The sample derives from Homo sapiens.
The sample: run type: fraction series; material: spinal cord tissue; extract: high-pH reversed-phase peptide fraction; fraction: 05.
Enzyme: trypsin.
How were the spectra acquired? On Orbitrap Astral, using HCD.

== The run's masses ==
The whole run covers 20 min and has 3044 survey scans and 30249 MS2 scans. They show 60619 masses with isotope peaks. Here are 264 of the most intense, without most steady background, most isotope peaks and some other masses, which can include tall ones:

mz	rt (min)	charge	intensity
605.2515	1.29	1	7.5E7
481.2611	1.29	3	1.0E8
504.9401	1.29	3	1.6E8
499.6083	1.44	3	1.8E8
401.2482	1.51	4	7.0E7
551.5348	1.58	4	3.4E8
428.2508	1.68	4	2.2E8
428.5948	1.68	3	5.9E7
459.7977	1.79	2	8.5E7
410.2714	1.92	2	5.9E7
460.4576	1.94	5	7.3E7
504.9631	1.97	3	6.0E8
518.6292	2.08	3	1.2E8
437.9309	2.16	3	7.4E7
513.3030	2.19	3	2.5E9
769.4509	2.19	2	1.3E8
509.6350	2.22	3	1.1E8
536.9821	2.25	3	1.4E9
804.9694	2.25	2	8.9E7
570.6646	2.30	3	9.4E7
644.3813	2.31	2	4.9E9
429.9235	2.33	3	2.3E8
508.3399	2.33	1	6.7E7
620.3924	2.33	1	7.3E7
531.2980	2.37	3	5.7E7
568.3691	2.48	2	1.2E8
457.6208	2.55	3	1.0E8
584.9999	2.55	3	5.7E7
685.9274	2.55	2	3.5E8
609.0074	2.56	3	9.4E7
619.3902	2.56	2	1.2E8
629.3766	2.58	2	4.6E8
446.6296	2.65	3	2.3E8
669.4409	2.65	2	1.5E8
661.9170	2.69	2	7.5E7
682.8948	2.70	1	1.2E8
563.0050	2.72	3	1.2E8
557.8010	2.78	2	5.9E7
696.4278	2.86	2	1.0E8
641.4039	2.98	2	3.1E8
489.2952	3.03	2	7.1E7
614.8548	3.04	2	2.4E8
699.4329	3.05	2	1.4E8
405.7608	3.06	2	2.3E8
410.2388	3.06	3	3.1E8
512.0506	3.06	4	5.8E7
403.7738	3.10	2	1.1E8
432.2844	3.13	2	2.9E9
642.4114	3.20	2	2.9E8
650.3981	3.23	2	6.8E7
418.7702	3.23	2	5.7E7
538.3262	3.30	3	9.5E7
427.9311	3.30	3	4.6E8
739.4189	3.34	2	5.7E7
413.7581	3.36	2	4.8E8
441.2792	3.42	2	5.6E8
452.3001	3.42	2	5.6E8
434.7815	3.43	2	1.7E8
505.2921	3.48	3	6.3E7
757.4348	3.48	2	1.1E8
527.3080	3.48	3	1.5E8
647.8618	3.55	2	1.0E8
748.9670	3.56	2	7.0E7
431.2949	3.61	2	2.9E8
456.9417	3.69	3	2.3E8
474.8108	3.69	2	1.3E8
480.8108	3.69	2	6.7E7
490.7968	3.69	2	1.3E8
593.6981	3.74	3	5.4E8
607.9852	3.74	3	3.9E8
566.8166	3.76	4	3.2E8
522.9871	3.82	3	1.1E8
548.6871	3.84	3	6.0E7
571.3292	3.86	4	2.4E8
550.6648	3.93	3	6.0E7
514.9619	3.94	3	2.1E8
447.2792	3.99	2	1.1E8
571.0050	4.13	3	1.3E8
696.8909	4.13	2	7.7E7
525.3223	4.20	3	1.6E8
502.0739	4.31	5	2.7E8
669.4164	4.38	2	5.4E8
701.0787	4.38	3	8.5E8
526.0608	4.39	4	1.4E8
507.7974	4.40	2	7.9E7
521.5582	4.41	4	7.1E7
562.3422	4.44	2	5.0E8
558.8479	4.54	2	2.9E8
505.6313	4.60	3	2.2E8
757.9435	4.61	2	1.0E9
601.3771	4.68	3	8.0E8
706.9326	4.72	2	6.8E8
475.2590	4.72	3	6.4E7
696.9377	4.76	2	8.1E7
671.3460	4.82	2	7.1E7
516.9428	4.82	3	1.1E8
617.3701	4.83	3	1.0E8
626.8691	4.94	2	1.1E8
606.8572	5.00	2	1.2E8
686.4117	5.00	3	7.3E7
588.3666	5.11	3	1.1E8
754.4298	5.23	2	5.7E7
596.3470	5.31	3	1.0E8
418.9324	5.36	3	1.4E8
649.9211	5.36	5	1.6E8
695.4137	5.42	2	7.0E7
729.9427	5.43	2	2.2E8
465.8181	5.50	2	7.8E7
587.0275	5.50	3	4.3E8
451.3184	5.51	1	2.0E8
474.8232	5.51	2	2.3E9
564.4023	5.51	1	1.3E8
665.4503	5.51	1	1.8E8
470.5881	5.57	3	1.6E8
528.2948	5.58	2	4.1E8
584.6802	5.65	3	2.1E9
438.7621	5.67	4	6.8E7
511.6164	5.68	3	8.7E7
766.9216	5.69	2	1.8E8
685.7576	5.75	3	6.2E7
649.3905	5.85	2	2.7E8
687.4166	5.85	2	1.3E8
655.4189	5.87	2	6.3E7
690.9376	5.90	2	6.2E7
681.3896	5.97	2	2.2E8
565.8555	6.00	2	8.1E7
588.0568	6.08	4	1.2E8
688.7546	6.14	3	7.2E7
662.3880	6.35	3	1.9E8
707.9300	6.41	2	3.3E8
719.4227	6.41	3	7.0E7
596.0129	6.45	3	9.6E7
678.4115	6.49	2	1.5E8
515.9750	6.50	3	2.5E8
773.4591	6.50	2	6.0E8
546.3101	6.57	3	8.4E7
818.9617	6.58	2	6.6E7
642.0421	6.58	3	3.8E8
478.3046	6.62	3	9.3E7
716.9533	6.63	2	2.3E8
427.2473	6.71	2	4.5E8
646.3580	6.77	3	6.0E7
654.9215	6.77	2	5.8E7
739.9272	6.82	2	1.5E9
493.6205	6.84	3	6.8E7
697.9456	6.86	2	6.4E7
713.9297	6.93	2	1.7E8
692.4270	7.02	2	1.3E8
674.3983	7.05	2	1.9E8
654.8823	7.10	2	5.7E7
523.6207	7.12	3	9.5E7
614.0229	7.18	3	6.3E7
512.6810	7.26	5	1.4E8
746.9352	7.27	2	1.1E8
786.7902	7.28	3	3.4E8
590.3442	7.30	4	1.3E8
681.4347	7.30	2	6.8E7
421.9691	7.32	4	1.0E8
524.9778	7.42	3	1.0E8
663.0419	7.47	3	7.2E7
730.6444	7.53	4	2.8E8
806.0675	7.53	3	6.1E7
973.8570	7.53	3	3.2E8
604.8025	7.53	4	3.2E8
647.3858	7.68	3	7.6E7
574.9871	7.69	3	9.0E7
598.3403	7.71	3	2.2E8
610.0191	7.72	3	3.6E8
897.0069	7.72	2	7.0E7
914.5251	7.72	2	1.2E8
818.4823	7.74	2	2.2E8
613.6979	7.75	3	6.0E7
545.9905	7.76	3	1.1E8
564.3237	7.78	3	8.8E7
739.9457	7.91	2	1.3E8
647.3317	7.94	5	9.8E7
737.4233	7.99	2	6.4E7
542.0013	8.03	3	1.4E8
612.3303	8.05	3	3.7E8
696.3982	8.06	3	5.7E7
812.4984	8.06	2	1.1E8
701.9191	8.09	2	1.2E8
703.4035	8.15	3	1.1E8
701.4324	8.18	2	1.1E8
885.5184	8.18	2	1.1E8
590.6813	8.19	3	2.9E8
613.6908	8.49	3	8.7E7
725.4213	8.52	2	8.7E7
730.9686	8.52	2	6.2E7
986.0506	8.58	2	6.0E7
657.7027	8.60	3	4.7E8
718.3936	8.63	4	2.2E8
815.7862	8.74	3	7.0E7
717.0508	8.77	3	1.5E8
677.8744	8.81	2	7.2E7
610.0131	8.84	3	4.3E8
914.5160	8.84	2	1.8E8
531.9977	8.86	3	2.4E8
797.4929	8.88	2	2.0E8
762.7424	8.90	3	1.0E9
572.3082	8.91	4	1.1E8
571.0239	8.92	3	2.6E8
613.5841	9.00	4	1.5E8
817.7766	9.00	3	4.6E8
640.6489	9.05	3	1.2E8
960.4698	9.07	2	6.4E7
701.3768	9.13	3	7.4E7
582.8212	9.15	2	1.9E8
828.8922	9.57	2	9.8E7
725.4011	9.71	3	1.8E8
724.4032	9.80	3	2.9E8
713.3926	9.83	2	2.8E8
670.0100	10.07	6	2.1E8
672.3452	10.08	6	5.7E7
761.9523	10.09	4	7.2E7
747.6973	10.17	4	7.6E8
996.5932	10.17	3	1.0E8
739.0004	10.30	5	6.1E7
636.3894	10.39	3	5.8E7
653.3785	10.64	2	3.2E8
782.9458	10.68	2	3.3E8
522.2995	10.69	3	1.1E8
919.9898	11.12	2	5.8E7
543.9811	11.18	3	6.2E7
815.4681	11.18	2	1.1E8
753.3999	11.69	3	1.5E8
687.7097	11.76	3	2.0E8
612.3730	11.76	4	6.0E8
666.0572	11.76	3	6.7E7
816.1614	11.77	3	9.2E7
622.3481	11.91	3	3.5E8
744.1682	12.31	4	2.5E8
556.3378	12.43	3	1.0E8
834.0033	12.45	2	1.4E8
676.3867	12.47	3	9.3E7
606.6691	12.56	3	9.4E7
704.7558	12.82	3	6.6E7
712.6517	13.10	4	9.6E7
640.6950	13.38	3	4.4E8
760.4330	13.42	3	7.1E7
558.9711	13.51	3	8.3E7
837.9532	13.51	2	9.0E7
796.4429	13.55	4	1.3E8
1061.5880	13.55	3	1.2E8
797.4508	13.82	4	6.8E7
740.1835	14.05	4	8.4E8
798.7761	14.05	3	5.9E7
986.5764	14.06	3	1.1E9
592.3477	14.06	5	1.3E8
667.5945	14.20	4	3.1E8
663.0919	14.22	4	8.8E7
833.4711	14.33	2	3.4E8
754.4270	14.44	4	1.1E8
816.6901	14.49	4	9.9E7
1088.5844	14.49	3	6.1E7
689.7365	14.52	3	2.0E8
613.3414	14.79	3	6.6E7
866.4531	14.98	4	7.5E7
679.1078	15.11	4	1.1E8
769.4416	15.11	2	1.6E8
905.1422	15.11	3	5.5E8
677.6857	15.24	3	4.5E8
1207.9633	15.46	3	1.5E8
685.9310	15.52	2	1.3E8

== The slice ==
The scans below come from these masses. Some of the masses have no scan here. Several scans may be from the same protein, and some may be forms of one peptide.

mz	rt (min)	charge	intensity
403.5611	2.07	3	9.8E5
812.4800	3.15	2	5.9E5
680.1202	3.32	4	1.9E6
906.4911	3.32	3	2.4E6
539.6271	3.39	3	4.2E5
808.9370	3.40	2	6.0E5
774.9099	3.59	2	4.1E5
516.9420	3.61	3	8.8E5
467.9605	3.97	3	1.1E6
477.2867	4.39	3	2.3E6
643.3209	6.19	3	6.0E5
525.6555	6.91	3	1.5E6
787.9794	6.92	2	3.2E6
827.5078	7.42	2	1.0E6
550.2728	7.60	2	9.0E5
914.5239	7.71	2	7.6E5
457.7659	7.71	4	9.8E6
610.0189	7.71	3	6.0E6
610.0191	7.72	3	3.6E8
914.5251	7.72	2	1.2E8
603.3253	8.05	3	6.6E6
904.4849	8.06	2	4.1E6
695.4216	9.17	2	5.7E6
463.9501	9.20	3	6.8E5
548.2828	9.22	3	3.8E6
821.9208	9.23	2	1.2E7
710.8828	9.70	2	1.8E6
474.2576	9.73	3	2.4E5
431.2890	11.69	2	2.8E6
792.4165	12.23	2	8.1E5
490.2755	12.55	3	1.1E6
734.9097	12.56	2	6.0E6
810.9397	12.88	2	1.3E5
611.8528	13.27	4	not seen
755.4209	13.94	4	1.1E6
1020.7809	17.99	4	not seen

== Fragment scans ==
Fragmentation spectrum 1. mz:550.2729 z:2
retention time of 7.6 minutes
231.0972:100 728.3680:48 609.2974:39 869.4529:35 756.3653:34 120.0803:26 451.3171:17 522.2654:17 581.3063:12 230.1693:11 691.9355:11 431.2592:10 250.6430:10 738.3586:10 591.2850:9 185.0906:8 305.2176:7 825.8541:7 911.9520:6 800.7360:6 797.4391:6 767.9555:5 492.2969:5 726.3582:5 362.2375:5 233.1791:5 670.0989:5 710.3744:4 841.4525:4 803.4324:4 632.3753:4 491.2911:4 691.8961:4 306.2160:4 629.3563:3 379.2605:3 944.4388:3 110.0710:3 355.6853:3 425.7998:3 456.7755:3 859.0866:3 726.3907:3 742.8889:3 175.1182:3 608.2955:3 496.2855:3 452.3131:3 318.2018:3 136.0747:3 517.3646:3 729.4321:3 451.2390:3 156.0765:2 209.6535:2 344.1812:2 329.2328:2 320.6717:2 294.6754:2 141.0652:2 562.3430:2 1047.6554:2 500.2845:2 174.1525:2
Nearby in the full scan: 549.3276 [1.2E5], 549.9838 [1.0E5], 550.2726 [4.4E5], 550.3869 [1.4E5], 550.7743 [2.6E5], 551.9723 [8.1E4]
Ion assignments: [(231.0972, "y2+"), (344.1812, "y3+"), (362.2375, "b1+"), (522.2654, "b2+"), (609.2974, "b3+"), (756.3653, "b4+"), (869.4529, "b5+"), (591.2850, "b3-H2O+"), (738.3586, "b4-H2O+"), (581.3063, "a3+"), (728.3680, "a4+"), (841.4525, "a5+"), (120.0803, "immonium F")]
Best hit: (tmtpro)-GC(cam)SFLPD
Probability correct: 90%
Other contenders: none
From: Prosaposin (PSAP, P07602)

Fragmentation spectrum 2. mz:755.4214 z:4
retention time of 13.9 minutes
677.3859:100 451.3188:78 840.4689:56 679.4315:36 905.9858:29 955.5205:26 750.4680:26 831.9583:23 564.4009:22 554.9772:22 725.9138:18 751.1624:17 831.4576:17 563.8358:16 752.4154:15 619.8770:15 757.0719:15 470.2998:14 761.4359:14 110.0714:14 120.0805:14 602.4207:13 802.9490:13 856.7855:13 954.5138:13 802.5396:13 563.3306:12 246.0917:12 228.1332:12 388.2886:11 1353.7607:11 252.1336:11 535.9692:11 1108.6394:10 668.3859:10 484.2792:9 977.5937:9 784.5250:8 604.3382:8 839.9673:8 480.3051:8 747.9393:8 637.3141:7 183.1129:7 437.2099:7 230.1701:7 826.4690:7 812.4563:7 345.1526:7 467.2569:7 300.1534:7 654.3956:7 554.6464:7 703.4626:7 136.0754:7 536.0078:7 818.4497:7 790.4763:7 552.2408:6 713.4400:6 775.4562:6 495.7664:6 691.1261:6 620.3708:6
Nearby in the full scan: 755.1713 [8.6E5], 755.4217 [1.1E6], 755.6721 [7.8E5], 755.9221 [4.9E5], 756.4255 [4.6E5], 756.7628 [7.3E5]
Ion assignments: [(451.3188, "y1+"), (564.4009, "y2+"), (679.4315, "y3+"), (750.4680, "y4+"), (977.5937, "y6+"), (1108.6394, "y7+"), (602.4207, "b3+"), (703.4626, "b4+"), (802.5396, "b5+"), (470.2998, "b6++"), (563.3306, "b8++"), (619.8770, "b9++"), (1353.7607, "b10+"), (677.3859, "b10++"), (725.9138, "b11++"), (761.4359, "b12++"), (840.4689, "b14++"), (905.9858, "b15++"), (955.5205, "b16++"), (784.5250, "b5-H2O+"), (668.3859, "b10-H2O++"), (752.4154, "b12-H2O++"), (802.9490, "b13-H2O++"), (831.4576, "b14-H2O++"), (228.1332, "int NL"), (246.0917, "int MN"), (300.1534, "int GEI"), (110.0714, "immonium H"), (563.8358, "b8++ isotope"), (831.9583, "b14-H2O++ isotope")]
Best hit: (tmtpro)-VVVTVHGEIDPATGMVMNLADLK(tmtpro) via the M+1 peak
Probability correct: 99%
Other contenders: none
From: 6-pyruvoyl tetrahydrobiopterin synthase (PTS, Q03393)

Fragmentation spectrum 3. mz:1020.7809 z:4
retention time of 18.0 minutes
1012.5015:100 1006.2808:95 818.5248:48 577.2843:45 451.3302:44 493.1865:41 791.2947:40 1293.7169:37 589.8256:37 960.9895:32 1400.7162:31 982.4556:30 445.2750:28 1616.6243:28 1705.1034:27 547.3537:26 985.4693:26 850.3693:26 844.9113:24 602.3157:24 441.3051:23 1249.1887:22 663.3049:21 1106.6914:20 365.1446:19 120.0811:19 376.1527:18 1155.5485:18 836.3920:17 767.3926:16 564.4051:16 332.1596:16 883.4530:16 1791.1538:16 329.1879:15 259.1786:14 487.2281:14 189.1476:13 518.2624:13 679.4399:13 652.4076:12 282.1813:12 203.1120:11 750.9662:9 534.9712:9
Ion assignments: [(564.4051, "y2+"), (1400.7162, "y9+"), (836.3920, "b4+"), (120.0811, "immonium F")]
Best hit: (tmtpro)-QC(cam)DQFVAEYEPVLIEILVEVMDPSFVC(cam)LK(tmtpro) via the M+1 peak
Probability correct: 60%
Other contenders: none
From: Prosaposin (PSAP, P07602), if the peptide is right

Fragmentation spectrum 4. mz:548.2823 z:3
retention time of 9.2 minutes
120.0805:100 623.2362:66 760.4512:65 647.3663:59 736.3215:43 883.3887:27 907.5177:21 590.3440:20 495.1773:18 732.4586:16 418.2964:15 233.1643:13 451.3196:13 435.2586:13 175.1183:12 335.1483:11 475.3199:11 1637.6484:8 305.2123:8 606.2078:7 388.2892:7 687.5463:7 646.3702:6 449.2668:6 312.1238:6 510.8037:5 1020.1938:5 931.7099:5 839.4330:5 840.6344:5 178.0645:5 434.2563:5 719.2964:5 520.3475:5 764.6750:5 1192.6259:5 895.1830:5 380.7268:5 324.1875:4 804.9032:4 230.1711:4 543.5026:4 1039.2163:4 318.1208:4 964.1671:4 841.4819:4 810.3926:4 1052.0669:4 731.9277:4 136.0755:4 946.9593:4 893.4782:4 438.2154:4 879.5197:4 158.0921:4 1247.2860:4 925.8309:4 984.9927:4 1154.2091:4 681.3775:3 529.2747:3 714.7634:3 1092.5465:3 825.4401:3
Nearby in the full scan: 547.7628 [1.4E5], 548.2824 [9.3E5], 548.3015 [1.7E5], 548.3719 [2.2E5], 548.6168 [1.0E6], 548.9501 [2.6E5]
Ion assignments: [(175.1183, "y1+"), (335.1483, "y2+"), (495.1773, "y3+"), (623.2362, "y4+"), (312.1238, "y4++"), (736.3215, "y5+"), (883.3887, "y6+"), (418.2964, "b1+"), (475.3199, "b2+"), (590.3440, "b3+"), (647.3663, "b4+"), (760.4512, "b5+"), (907.5177, "b6+"), (158.0921, "y1-NH3+"), (318.1208, "y2-NH3+"), (606.2078, "y4-NH3+"), (719.2964, "y5-NH3+"), (732.4586, "a5+"), (879.5197, "a6+"), (120.0805, "immonium F"), (305.2123, "intact tag")]
Best hit: (tmtpro)-LGDGLFLQC(cam)C(cam)R
Probability correct: 99%
Other contenders: none
From: Isocitrate dehydrogenase [NAD] subunit gamma, mitochondrial (IDH3G, P51553)

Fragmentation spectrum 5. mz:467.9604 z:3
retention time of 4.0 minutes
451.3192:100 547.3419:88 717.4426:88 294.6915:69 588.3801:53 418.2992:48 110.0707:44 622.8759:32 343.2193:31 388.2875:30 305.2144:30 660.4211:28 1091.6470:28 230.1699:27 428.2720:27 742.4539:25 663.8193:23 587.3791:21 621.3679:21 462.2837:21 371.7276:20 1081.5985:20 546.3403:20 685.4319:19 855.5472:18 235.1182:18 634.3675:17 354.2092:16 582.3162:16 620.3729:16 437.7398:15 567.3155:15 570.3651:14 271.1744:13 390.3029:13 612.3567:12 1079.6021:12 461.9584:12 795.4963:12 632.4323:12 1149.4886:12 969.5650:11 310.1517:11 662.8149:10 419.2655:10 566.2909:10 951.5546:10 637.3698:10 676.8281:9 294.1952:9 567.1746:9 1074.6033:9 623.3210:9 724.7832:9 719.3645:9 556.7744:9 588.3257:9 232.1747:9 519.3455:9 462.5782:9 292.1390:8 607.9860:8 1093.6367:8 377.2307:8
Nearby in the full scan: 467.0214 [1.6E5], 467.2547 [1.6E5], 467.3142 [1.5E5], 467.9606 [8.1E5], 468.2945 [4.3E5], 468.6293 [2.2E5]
Ion assignments: [(451.3192, "y1+"), (588.3801, "y2+"), (294.6915, "y2++"), (685.4319, "y3+"), (343.2193, "y3++"), (742.4539, "y4+"), (371.7276, "y4++"), (855.5472, "y5+"), (428.2720, "y5++"), (418.2992, "b1+"), (547.3419, "b2+"), (660.4211, "b3+"), (717.4426, "b4+"), (951.5546, "b6+"), (570.3651, "y2-H2O+"), (390.3029, "a1+"), (519.3455, "a2+"), (632.4323, "a3+"), (461.9584, "p-H2O+++"), (462.2837, "p-NH3+++"), (235.1182, "int PH"), (292.1390, "int GPH"), (110.0707, "immonium H"), (305.2144, "intact tag")]
Best hit: (tmtpro)-LELGPHK(tmtpro)
Probability correct: 99%
Other contenders: none
From: L-xylulose reductase (DCXR, Q7Z4W1)

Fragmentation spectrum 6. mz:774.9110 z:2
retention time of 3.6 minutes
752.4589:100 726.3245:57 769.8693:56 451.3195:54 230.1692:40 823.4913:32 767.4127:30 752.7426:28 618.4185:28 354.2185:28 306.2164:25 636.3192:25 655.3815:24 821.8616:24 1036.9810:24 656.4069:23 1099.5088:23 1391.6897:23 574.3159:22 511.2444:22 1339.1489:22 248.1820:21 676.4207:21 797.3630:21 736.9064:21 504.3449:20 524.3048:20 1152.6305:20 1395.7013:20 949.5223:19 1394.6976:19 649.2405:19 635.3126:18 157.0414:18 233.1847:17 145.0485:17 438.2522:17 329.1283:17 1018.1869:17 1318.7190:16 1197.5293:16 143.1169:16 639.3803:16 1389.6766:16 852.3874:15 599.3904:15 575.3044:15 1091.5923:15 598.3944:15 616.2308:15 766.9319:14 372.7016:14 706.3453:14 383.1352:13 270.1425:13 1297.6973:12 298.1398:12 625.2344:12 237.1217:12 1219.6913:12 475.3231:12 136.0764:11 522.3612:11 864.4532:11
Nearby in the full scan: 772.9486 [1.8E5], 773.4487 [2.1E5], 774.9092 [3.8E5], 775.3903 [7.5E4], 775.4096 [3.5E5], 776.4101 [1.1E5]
Ion assignments: [(451.3195, "y1+"), (598.3944, "y2+"), (752.4589, "y4+"), (823.4913, "y5+"), (726.3245, "b3+"), (797.3630, "b4+")]
Best hit: (tmtpro)-C(cam)TC(cam)APGFK(tmtpro)
Probability correct: 95%
Other contenders: none
From: Multiple epidermal growth factor-like domains protein 10 (MEGF10, Q96KG7)

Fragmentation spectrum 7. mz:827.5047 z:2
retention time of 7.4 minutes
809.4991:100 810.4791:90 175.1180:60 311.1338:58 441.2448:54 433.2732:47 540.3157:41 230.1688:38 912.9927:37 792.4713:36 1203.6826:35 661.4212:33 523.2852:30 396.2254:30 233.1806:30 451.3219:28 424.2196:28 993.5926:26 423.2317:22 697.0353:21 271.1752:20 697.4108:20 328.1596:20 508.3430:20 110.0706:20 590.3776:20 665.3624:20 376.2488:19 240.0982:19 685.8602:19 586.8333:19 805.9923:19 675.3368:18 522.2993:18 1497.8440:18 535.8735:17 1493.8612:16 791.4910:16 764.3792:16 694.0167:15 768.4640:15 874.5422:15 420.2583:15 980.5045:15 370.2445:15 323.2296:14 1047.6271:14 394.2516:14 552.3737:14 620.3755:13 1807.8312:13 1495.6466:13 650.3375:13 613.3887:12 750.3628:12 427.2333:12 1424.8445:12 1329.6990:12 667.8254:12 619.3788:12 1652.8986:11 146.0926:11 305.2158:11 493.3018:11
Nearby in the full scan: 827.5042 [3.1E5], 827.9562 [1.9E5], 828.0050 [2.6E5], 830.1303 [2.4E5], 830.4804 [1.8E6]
Ion assignments: [(451.3219, "y1+"), (508.3430, "y2+"), (993.5926, "y7+"), (376.2488, "b1+"), (590.3776, "b3+"), (661.4212, "b4+"), (1203.6826, "b10+"), (305.2158, "intact tag")]
Best hit: (tmtpro)-ATLASGLEVGK(tmtpro)
Probability correct: 40%
Other contenders: none
From: Sodium/potassium-transporting ATPase subunit alpha-3 (ATP1A3, P13637), if the peptide is right

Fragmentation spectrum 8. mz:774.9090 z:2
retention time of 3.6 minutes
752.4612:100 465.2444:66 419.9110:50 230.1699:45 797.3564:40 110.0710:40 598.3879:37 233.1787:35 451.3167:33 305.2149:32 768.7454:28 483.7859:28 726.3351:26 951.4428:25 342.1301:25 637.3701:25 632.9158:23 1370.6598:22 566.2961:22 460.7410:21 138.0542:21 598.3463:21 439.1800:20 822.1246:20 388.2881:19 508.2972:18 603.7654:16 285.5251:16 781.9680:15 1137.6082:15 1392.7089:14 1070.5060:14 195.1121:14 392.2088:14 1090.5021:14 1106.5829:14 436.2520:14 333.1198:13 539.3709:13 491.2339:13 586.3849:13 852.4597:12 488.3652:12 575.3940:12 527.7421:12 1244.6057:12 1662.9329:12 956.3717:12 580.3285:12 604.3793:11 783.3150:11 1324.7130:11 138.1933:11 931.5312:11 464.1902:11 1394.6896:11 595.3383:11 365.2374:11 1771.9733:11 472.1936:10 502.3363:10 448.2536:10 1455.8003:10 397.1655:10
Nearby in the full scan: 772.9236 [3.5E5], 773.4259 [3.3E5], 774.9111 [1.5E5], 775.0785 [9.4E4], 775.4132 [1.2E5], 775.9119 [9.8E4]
The same precursor as scan 6 and at about the same time. The peaks in common include scan 6's b3+, b4+, y1+, y2+ and y4+.
Ion assignments: [(451.3167, "y1+"), (598.3879, "y2+"), (752.4612, "y4+"), (465.2444, "b1+"), (566.2961, "b2+"), (726.3351, "b3+"), (797.3564, "b4+"), (951.4428, "b6+"), (333.1198, "int TC(cam)A"), (305.2149, "intact tag")]
Best hit: (tmtpro)-C(cam)TC(cam)APGFK(tmtpro)
Probability correct: 99%
Other contenders: none
From: Multiple epidermal growth factor-like domains protein 10 (MEGF10, Q96KG7)

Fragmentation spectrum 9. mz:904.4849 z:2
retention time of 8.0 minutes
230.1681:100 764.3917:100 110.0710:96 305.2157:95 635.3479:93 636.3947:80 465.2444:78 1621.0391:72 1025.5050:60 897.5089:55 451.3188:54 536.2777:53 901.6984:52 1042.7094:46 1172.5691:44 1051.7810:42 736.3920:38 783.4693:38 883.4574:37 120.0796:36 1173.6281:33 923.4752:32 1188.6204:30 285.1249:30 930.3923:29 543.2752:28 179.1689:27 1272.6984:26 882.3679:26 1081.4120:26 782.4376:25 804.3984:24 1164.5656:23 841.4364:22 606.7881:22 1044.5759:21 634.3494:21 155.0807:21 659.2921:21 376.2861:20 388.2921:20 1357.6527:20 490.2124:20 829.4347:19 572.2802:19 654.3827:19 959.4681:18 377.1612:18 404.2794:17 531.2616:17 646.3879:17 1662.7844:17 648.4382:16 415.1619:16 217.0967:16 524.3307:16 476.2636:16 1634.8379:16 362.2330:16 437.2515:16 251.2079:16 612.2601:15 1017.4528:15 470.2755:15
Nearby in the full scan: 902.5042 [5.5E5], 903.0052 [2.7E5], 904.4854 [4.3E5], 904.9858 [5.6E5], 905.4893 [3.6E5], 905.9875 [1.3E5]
Ion assignments: [(451.3188, "y1+"), (636.3947, "y3+"), (783.4693, "y4+"), (897.5089, "y5+"), (1044.5759, "y6+"), (1173.6281, "y7+"), (1272.6984, "y8+"), (465.2444, "b1+"), (536.2777, "b2+"), (635.3479, "b3+"), (764.3917, "b4+"), (1025.5050, "b6+"), (1172.5691, "b7+"), (1357.6527, "b9+"), (437.2515, "a1+"), (736.3920, "a4+"), (120.0796, "immonium F"), (305.2157, "intact tag")]
Best hit: (tmtpro)-C(cam)AVEFNFGQK(tmtpro)
Probability correct: 99%
Other contenders: none
From: Heterogeneous nuclear ribonucleoprotein U (HNRNPU, Q00839)

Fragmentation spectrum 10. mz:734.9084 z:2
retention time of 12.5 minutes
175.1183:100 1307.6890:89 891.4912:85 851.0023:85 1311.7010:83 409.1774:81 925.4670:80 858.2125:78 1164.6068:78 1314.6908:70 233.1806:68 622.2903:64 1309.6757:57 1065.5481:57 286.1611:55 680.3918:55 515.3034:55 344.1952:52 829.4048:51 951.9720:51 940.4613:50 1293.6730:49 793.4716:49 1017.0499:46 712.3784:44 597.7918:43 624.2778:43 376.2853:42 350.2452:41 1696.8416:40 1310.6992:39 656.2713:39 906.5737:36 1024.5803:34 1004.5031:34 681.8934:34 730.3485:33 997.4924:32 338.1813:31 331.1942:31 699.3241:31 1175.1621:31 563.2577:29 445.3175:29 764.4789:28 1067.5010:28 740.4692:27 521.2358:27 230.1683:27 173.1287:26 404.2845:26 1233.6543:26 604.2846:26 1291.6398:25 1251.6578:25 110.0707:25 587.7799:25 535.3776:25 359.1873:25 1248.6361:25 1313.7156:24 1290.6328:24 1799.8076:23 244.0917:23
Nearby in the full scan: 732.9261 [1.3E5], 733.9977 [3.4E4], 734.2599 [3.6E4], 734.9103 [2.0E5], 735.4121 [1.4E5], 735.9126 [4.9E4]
Ion assignments: [(175.1183, "y1+"), (563.2577, "y4+"), (1065.5481, "y8+"), (404.2845, "b1+"), (680.3918, "b3+"), (793.4716, "b4+"), (906.5737, "b5+"), (376.2853, "a1+")]
Best hit: (tmtpro)-VEFILEQMR
Probability correct: 90%
Other contenders: none
From: 26S proteasome non-ATPase regulatory subunit 12 (PSMD12, O00232)

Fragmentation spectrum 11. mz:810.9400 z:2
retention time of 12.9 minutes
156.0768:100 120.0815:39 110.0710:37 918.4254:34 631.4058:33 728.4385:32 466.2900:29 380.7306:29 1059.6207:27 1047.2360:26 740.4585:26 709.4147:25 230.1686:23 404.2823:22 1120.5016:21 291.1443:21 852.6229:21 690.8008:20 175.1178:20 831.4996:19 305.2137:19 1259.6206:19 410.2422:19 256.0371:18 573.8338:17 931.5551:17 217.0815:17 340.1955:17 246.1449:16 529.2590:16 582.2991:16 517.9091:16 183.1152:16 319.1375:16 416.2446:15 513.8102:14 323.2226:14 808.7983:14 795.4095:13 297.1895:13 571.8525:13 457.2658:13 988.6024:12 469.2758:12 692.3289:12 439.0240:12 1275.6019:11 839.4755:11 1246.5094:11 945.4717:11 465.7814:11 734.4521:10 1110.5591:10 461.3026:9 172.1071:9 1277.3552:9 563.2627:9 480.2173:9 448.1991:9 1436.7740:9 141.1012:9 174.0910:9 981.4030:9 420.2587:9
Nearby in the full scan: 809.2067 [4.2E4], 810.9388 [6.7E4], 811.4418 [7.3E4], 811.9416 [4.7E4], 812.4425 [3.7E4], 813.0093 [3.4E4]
Ion assignments: [(156.0768, "y1+"), (319.1375, "y2+"), (563.2627, "y4+"), (404.2823, "b1+"), (631.4058, "b3+"), (831.4996, "b5+"), (110.0710, "immonium H"), (305.2137, "intact tag")]
Best hit: (tmtpro)-VLNEAVGALMYH
Probability correct: 99%
Other contenders: none
From: C-terminal-binding protein 1 (CTBP1, Q13363)

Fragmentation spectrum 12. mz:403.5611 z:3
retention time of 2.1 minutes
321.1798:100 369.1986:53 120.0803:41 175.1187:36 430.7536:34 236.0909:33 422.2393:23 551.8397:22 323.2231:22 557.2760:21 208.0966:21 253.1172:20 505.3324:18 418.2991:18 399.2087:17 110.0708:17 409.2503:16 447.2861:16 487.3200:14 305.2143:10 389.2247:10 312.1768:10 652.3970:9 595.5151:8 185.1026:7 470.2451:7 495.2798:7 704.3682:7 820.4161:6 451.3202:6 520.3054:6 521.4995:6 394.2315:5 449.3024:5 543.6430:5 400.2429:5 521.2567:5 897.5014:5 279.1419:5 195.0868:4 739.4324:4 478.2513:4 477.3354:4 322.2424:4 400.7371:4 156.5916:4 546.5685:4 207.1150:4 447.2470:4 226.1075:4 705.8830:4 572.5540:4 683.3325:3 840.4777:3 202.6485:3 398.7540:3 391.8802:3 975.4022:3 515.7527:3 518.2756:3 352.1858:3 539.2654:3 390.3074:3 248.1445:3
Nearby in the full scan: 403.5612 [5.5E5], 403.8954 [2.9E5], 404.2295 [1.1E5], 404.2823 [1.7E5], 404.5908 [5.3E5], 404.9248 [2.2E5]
Ion assignments: [(175.1187, "y1+"), (312.1768, "y2+"), (156.5916, "y2++"), (399.2087, "y3+"), (470.2451, "y4+"), (557.2760, "y5+"), (279.1419, "y5++"), (418.2991, "b1+"), (505.3324, "b2+"), (652.3970, "b3+"), (739.4324, "b4+"), (897.5014, "b6+"), (539.2654, "y5-H2O+"), (487.3200, "b2-H2O+"), (390.3074, "a1+"), (477.3354, "a2+"), (110.0708, "immonium H"), (120.0803, "immonium F"), (305.2143, "intact tag")]
Best hit: (tmtpro)-ISFSASHR
Probability correct: 99%
Other contenders: none
From: 6-pyruvoyl tetrahydrobiopterin synthase (PTS, Q03393)

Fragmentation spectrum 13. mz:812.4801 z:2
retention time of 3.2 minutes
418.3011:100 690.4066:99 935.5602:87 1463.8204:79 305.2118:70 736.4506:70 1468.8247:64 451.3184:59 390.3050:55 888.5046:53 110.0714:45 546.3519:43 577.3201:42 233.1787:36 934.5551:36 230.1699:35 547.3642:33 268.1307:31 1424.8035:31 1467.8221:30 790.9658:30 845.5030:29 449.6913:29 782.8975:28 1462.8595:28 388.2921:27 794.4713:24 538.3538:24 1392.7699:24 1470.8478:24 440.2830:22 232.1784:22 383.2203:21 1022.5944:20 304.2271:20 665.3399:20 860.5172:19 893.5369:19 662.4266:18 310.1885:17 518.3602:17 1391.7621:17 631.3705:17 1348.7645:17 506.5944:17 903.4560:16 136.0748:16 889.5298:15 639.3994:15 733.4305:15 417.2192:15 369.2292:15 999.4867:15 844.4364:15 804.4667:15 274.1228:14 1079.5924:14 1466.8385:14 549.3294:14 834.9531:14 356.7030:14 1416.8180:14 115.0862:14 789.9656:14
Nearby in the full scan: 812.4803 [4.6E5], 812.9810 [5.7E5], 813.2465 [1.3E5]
Ion assignments: [(451.3184, "y1+"), (538.3538, "y2+"), (639.3994, "y3+"), (736.4506, "y4+"), (934.5551, "y6+"), (418.3011, "b1+"), (546.3519, "b2+"), (690.4066, "b4+"), (888.5046, "b6+"), (390.3050, "a1+"), (518.3602, "a2+"), (860.5172, "a6+"), (305.2118, "intact tag")]
Best hit: (tmtpro)-LQGSPTPTSK(tmtpro)
Probability correct: 99%
Other contenders: none
From: Caskin-1 (CASKIN1, Q8WXD9)

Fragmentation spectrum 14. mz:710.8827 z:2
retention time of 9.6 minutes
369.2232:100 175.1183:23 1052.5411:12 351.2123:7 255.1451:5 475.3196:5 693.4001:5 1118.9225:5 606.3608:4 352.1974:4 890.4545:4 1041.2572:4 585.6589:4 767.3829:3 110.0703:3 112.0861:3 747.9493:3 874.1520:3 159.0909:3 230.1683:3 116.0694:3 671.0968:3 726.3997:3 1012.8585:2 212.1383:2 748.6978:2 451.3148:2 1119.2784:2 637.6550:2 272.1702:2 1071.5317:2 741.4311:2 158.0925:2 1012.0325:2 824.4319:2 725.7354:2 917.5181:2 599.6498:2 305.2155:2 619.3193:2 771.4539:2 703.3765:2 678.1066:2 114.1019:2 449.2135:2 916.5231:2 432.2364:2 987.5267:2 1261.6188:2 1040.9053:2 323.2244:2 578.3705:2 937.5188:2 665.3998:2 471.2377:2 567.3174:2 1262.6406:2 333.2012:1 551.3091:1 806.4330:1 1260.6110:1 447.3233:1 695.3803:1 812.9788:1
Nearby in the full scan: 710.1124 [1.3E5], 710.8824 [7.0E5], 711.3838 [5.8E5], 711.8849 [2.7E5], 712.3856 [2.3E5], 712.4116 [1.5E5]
Ion assignments: [(175.1183, "y1+"), (272.1702, "y2+"), (369.2232, "y3+"), (475.3196, "b2+"), (606.3608, "b3+"), (693.4001, "b4+"), (824.4319, "b5+"), (937.5188, "b6+"), (1052.5411, "b7+"), (158.0925, "y1-NH3+"), (255.1451, "y2-NH3+"), (351.2123, "y3-H2O+"), (352.1974, "y3-NH3+"), (806.4330, "b5-H2O+"), (447.3233, "a2+"), (578.3705, "a3+"), (665.3998, "a4+"), (112.0861, "immonium R-NH3"), (305.2155, "intact tag")]
Best hit: (tmtpro)-GLMSMIDPPR
Probability correct: 99%
Other contenders: none
From: Sodium/potassium-transporting ATPase subunit alpha-3 (ATP1A3, P13637) (or a close relative)

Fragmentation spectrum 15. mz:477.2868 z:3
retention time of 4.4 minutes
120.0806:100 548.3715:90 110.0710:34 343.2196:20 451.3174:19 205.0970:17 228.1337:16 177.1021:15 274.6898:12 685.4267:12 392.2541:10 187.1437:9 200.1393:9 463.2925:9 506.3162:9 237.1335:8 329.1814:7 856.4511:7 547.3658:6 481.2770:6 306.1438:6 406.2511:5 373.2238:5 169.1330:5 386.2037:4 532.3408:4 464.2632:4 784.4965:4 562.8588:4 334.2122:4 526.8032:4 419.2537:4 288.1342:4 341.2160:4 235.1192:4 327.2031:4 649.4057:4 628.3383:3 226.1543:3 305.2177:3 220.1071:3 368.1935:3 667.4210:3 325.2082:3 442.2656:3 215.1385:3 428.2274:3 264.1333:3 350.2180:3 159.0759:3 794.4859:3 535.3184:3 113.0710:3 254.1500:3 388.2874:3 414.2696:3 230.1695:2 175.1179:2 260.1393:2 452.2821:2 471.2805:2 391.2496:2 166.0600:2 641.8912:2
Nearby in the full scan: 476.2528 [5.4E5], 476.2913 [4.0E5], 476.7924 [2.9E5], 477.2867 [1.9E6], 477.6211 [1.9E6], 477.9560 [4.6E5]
Ion assignments: [(451.3174, "y1+"), (548.3715, "y2+"), (274.6898, "y2++"), (685.4267, "y3+"), (343.2196, "y3++"), (784.4965, "y4+"), (506.3162, "y6++"), (562.8588, "y7++"), (641.8912, "y9++"), (205.0970, "b2+"), (306.1438, "b3+"), (667.4210, "y3-H2O+"), (288.1342, "b3-H2O+"), (628.3383, "b6-H2O+"), (177.1021, "a2+"), (471.2805, "p-H2O+++"), (159.0759, "int GT"), (187.1437, "int TI-CO"), (200.1393, "int IN-CO"), (215.1385, "int TI"), (228.1337, "int IN"), (235.1192, "int HP"), (237.1335, "int VH"), (327.2031, "int NIV"), (329.1814, "int TIN"), (341.2160, "int INI"), (350.2180, "int IVH"), (386.2037, "int GTIN"), (442.2656, "int TINI"), (464.2632, "int NIVH"), (110.0710, "immonium H"), (120.0806, "immonium F")]
Best hit: FGTINIVHPK(tmtpro)
Probability correct: 99%
Other contenders: none
From: Phosphoserine aminotransferase (PSAT1, Q9Y617)

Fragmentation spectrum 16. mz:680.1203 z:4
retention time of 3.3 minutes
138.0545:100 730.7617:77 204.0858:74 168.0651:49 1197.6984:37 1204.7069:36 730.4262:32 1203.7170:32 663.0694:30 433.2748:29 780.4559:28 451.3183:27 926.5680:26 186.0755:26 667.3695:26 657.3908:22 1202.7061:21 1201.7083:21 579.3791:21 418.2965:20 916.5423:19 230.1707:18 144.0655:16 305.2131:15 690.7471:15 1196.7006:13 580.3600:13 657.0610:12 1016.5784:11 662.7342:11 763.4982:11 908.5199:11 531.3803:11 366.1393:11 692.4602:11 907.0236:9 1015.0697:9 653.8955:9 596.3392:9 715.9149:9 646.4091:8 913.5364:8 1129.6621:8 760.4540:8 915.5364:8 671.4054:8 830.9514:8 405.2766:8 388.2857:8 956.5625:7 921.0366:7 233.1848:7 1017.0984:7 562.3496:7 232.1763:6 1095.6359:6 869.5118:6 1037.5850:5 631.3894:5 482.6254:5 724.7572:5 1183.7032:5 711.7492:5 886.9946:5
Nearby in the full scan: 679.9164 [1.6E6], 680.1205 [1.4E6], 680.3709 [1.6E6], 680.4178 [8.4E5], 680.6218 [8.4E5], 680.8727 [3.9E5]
Ion assignments: [(451.3183, "y1+"), (580.3600, "y2+"), (671.4054, "y6++"), (418.2965, "b1+"), (531.3803, "b2+"), (646.4091, "b3+"), (760.4540, "b4+"), (653.8955, "b6++"), (562.3496, "y2-H2O+"), (138.0545, "oxonium HexNAc fragment"), (144.0655, "oxonium HexNAc fragment"), (168.0651, "oxonium HexNAc-2H2O"), (186.0755, "oxonium HexNAc-H2O"), (204.0858, "oxonium HexNAc"), (366.1393, "oxonium HexHexNAc"), (663.0694, "Y0+++"), (730.7617, "Y1+++"), (1095.6359, "Y1++"), (305.2131, "intact tag")]
Best hit: (tmtpro)-LIDNN(HexNAc2Hex2)K(tmtpro)TEK(tmtpro)
Probability correct: 90%
Other contenders: none
From: Prosaposin (PSAP, P07602)

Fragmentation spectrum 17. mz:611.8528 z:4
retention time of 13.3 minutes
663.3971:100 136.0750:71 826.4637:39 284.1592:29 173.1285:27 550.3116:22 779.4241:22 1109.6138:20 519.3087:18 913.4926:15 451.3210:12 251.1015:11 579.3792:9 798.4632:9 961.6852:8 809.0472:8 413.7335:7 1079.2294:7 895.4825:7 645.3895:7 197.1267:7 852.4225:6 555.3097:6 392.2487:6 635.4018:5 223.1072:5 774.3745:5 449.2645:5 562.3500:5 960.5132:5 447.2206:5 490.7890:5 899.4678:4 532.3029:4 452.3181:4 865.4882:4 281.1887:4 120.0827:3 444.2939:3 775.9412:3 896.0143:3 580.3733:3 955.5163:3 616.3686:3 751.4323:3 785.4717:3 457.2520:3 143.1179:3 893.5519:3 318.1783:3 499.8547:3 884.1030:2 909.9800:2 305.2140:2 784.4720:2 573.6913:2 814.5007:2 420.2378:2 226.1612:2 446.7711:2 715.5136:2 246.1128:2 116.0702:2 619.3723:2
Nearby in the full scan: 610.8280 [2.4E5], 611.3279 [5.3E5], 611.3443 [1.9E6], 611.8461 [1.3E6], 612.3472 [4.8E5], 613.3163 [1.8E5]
Ion assignments: [(451.3210, "y1+"), (226.1612, "y1++"), (579.3792, "y2+"), (446.7711, "y5++"), (784.4720, "y12++"), (420.2378, "b1+"), (519.3087, "b2+"), (616.3686, "b3+"), (779.4241, "b4+"), (562.3500, "y2-NH3+"), (955.5163, "b6-H2O+"), (392.2487, "a1+"), (751.4323, "a4+"), (136.0750, "immonium Y"), (305.2140, "intact tag")]
Best hit: (tmtpro)-DVPYPPPLSPAIEAIQK(tmtpro) via the M+1 peak
Probability correct: 85%
Other contenders: (tmtpro)-DVPYPPPLSPAIEAIQ(deam)K(tmtpro), probability 5%
Either deamidation, or the instrument picked a heavier isotope.
From: Prostaglandin reductase 2 (PTGR2, Q8N8N7)

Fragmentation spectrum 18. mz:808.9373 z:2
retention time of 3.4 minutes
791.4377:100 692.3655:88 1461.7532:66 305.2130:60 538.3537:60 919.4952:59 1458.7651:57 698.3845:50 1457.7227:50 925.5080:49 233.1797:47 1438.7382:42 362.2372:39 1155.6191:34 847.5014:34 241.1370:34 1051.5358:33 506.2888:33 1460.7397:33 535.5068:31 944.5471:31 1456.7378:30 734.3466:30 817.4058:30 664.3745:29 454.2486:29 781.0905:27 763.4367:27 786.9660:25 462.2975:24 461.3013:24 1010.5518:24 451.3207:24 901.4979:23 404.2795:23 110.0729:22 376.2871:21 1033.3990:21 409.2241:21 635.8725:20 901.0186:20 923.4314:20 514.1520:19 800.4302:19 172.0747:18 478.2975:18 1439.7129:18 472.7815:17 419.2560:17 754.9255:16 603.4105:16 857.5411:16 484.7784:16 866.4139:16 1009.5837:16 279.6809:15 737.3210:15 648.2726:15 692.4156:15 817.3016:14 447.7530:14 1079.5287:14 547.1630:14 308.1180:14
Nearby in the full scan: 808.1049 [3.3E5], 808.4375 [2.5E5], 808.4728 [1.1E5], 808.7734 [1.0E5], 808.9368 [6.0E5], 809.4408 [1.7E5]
Ion assignments: [(451.3207, "y1+"), (538.3537, "y2+"), (698.3845, "y3+"), (925.5080, "y5+"), (362.2372, "b1+"), (506.2888, "b3+"), (692.3655, "b4+"), (791.4377, "b5+"), (919.4952, "b6+"), (1079.5287, "b7+"), (454.2486, "y5-H2O++"), (478.2975, "a3+"), (664.3745, "a4+"), (1051.5358, "a7+"), (800.4302, "p-NH3++"), (305.2130, "intact tag")]
Best hit: (tmtpro)-GSGWVQC(cam)SK(tmtpro)
Probability correct: 98%
Other contenders: none
From: Disintegrin and metalloproteinase domain-containing protein 11 (ADAM11, O75078)

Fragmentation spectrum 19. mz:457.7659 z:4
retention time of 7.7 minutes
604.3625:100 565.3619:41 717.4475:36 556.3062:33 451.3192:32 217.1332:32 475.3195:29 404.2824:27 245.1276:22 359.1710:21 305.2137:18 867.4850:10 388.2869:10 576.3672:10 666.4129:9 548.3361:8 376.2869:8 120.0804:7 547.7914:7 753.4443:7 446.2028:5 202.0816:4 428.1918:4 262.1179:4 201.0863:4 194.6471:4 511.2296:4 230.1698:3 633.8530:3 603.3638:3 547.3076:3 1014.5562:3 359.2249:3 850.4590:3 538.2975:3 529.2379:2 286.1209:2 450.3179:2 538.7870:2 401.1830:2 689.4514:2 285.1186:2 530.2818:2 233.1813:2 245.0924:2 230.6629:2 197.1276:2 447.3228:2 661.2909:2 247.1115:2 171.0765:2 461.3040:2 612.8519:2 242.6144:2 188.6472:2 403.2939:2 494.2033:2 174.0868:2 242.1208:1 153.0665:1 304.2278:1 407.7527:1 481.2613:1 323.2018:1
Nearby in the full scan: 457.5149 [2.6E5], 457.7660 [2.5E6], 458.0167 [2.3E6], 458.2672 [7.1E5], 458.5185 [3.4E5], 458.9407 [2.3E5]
Ion assignments: [(451.3192, "y1+"), (565.3619, "y2+"), (666.4129, "y3+"), (753.4443, "y4+"), (867.4850, "y5+"), (1014.5562, "y6+"), (556.3062, "y7++"), (612.8519, "y8++"), (404.2824, "b1+"), (475.3195, "b2+"), (604.3625, "b3+"), (717.4475, "b4+"), (548.3361, "y2-NH3+"), (850.4590, "y5-NH3+"), (547.7914, "y7-NH3++"), (376.2869, "a1+"), (447.3228, "a2+"), (576.3672, "a3+"), (689.4514, "a4+"), (174.0868, "int NS-CO"), (201.0863, "int AE"), (202.0816, "int NS"), (217.1332, "int PF-CO"), (245.1276, "int PF"), (262.1179, "int FN"), (359.1710, "int PFN"), (446.2028, "int PFNS"), (661.2909, "int PFNSTN"), (120.0804, "immonium F"), (305.2137, "intact tag")]
Best hit: (tmtpro)-VAEIPFNSTNK(tmtpro)
Probability correct: 99%
Other contenders: none
From: Sodium/potassium-transporting ATPase subunit alpha-3 (ATP1A3, P13637) (or a close relative)

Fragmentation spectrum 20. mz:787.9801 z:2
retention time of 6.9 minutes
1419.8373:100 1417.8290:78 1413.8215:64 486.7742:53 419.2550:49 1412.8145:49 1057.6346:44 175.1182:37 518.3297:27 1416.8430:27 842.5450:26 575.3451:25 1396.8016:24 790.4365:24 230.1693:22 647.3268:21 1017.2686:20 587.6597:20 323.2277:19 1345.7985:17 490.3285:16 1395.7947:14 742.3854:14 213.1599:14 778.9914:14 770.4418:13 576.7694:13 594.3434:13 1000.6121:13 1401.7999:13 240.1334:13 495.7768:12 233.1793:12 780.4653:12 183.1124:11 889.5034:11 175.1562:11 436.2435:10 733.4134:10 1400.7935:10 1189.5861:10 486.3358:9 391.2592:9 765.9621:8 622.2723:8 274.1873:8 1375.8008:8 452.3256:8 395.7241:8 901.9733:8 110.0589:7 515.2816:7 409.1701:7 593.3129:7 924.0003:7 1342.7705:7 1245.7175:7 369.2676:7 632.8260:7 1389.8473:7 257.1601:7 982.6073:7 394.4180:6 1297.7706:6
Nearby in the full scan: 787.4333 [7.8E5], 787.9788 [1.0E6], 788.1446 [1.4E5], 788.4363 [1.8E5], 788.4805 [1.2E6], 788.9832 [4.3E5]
Ion assignments: [(175.1182, "y1+"), (274.1873, "y2+"), (486.3358, "y4+"), (842.5450, "y8+"), (1000.6121, "y10+"), (1057.6346, "y11+"), (419.2550, "b1+"), (518.3297, "b2+"), (575.3451, "b3+"), (733.4134, "b5+"), (790.4365, "b6+"), (889.5034, "b7+"), (257.1601, "y2-NH3+"), (982.6073, "y10-H2O+"), (391.2592, "a1+"), (490.3285, "a2+")]
Best hit: (tmtpro)-NVGSAGVTVVIVR
Probability correct: 99%
Other contenders: none
From: Phosphoserine aminotransferase (PSAT1, Q9Y617)

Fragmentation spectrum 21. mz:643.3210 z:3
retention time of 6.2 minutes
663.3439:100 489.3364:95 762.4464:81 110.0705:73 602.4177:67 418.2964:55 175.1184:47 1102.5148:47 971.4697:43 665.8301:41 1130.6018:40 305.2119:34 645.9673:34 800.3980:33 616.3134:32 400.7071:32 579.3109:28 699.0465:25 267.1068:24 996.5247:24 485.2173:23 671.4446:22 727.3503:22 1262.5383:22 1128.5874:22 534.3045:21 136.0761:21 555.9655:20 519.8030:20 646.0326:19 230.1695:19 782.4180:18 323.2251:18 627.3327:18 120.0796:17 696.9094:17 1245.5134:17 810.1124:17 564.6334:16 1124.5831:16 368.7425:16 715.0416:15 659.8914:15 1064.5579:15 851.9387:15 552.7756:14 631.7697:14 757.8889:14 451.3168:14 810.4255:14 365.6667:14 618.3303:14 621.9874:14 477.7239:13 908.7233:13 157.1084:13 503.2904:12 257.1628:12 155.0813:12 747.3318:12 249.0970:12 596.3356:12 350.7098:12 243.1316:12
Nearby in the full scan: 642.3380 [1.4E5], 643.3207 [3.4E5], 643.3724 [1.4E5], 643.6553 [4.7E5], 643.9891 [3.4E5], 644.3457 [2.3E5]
Ion assignments: [(175.1184, "y1+"), (485.2173, "y3+"), (727.3503, "y5+"), (418.2964, "b1+"), (489.3364, "b2+"), (602.4177, "b3+"), (762.4464, "b4+"), (1064.5579, "b7+"), (665.8301, "b9++"), (157.1084, "y1-H2O+"), (534.3045, "y4-CH4SO+"), (663.3439, "y5-CH4SO+"), (800.3980, "y6-CH4SO+"), (971.4697, "y8-CH4SO+"), (1262.5383, "y10-CH4SO+"), (621.9874, "p-CH4SO+++"), (110.0705, "immonium H"), (136.0761, "immonium Y"), (305.2119, "intact tag")]
Best hit: (tmtpro)-LALC(cam)MGNHELYM(ox)R
Probability correct: 99%
Other contenders: none
From: Radixin (RDX, P35241) (or a close relative)

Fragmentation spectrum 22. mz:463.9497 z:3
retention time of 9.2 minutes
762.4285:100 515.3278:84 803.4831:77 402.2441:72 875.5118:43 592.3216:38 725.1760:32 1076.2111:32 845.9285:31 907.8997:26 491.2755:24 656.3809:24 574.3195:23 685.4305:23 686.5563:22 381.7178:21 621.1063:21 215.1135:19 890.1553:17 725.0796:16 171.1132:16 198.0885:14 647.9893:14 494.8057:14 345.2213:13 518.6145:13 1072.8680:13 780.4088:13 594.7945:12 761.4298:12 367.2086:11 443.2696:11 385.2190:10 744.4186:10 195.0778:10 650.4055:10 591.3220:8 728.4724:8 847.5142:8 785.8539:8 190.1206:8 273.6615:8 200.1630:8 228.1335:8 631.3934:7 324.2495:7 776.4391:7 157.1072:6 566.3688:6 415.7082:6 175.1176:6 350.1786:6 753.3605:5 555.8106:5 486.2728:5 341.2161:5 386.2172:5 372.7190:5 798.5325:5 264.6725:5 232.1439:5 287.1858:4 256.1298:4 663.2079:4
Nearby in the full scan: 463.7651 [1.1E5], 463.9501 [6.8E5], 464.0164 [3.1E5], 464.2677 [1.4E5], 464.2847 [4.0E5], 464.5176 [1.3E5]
Ion assignments: [(175.1176, "y1+"), (232.1439, "y2+"), (345.2213, "y3+"), (402.2441, "y4+"), (515.3278, "y5+"), (685.4305, "y7+"), (491.2755, "b2+"), (592.3216, "b3+"), (762.4285, "b5+"), (875.5118, "b6+"), (157.1072, "y1-H2O+"), (215.1135, "y2-NH3+"), (385.2190, "y4-NH3+"), (574.3195, "b3-H2O+"), (744.4186, "b5-H2O+"), (847.5142, "a6+"), (171.1132, "int LG"), (228.1335, "int GLG"), (341.2161, "int GIIG")]
Best hit: (tmtpro)-GETLGIIGLGR
Probability correct: 99%
Other contenders: none
From: C-terminal-binding protein 1 (CTBP1, Q13363)

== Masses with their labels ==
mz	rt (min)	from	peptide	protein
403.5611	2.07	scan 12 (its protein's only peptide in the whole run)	(tmtpro)-ISFSASHR	PTS (rests on one peptide)
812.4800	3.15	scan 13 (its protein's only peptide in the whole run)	(tmtpro)-LQGSPTPTSK(tmtpro)	CASKIN1 (rests on one peptide)
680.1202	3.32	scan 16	(tmtpro)-LIDNN(HexNAc2Hex2)K(tmtpro)TEK(tmtpro)	PSAP
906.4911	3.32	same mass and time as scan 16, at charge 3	(tmtpro)-LIDNN(HexNAc2Hex2)K(tmtpro)TEK(tmtpro)	PSAP
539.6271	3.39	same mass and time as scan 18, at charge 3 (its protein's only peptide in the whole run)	(tmtpro)-GSGWVQC(cam)SK(tmtpro)	ADAM11 (rests on one peptide)
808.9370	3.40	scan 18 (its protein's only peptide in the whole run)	(tmtpro)-GSGWVQC(cam)SK(tmtpro)	ADAM11 (rests on one peptide)
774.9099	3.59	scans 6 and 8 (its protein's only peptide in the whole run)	(tmtpro)-C(cam)TC(cam)APGFK(tmtpro)	MEGF10 (rests on one peptide)
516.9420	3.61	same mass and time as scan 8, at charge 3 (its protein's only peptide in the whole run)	(tmtpro)-C(cam)TC(cam)APGFK(tmtpro)	MEGF10 (rests on one peptide)
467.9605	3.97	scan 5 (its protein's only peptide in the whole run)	(tmtpro)-LELGPHK(tmtpro)	DCXR (rests on one peptide)
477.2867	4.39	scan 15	FGTINIVHPK(tmtpro)	PSAT1
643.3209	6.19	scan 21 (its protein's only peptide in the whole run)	(tmtpro)-LALC(cam)MGNHELYM(ox)R	RDX (or a close relative) (rests on one peptide)
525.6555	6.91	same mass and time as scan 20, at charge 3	(tmtpro)-NVGSAGVTVVIVR	PSAT1
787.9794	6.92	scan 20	(tmtpro)-NVGSAGVTVVIVR	PSAT1
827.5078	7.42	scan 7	(tmtpro)-ATLASGLEVGK(tmtpro) (only a guess)	ATP1A3, if the peptide is right
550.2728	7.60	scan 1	(tmtpro)-GC(cam)SFLPD	PSAP
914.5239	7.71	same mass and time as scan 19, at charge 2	(tmtpro)-VAEIPFNSTNK(tmtpro)	ATP1A3 (or a close relative)
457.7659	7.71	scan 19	(tmtpro)-VAEIPFNSTNK(tmtpro)	ATP1A3 (or a close relative)
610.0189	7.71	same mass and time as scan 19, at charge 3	(tmtpro)-VAEIPFNSTNK(tmtpro)	ATP1A3 (or a close relative)
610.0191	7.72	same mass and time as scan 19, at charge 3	(tmtpro)-VAEIPFNSTNK(tmtpro)	ATP1A3 (or a close relative)
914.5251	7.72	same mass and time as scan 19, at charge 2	(tmtpro)-VAEIPFNSTNK(tmtpro)	ATP1A3 (or a close relative)
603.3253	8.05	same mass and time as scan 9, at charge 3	(tmtpro)-C(cam)AVEFNFGQK(tmtpro)	HNRNPU
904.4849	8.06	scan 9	(tmtpro)-C(cam)AVEFNFGQK(tmtpro)	HNRNPU
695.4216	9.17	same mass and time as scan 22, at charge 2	(tmtpro)-GETLGIIGLGR	CTBP1
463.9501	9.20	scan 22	(tmtpro)-GETLGIIGLGR	CTBP1
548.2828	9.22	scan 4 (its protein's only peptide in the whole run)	(tmtpro)-LGDGLFLQC(cam)C(cam)R	IDH3G (rests on one peptide)
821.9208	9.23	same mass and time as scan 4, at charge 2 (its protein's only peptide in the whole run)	(tmtpro)-LGDGLFLQC(cam)C(cam)R	IDH3G (rests on one peptide)
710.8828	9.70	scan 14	(tmtpro)-GLMSMIDPPR	ATP1A3 (or a close relative)
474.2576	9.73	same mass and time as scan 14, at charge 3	(tmtpro)-GLMSMIDPPR	ATP1A3 (or a close relative)
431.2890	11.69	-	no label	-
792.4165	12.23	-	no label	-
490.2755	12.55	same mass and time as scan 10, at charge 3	(tmtpro)-VEFILEQMR	PSMD12
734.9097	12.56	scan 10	(tmtpro)-VEFILEQMR	PSMD12
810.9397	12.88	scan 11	(tmtpro)-VLNEAVGALMYH	CTBP1
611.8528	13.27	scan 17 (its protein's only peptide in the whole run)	(tmtpro)-DVPYPPPLSPAIEAIQK(tmtpro) via the M+1 peak	PTGR2 (rests on one peptide)
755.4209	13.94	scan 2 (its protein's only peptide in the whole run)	(tmtpro)-VVVTVHGEIDPATGMVMNLADLK(tmtpro) via the M+1 peak	PTS (rests on one peptide)
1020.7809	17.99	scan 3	(tmtpro)-QC(cam)DQFVAEYEPVLIEILVEVMDPSFVC(cam)LK(tmtpro) via the M+1 peak (uncertain)	PSAP, if the peptide is right

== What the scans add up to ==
- Scans 1 and 16: 2 peptides of Prosaposin (PSAP, P07602). These scans cover residues 328-336 and 439-445 of its 524 residues. Scan 3 may belong here too.
- Scans 2 and 12: 2 peptides of 6-pyruvoyl tetrahydrobiopterin synthase (PTS, Q03393). These scans cover residues 18-25 and 55-77 of its 145 residues.
- Scans 11 and 22: 2 peptides of C-terminal-binding protein 1 (CTBP1, Q13363). These scans cover residues 66-77 and 174-184 of its 440 residues.
- Scans 14 and 19: 2 peptides of Sodium/potassium-transporting ATPase subunit alpha-3 (ATP1A3, P13637). These scans cover residues 467-477 and 577-586 of its 1013 residues. Each could also come from a close relative. Scan 7 may belong here too.
- Scans 15 and 20: 2 peptides of Phosphoserine aminotransferase (PSAT1, Q9Y617). These scans cover residues 118-127 and 201-213 of its 370 residues.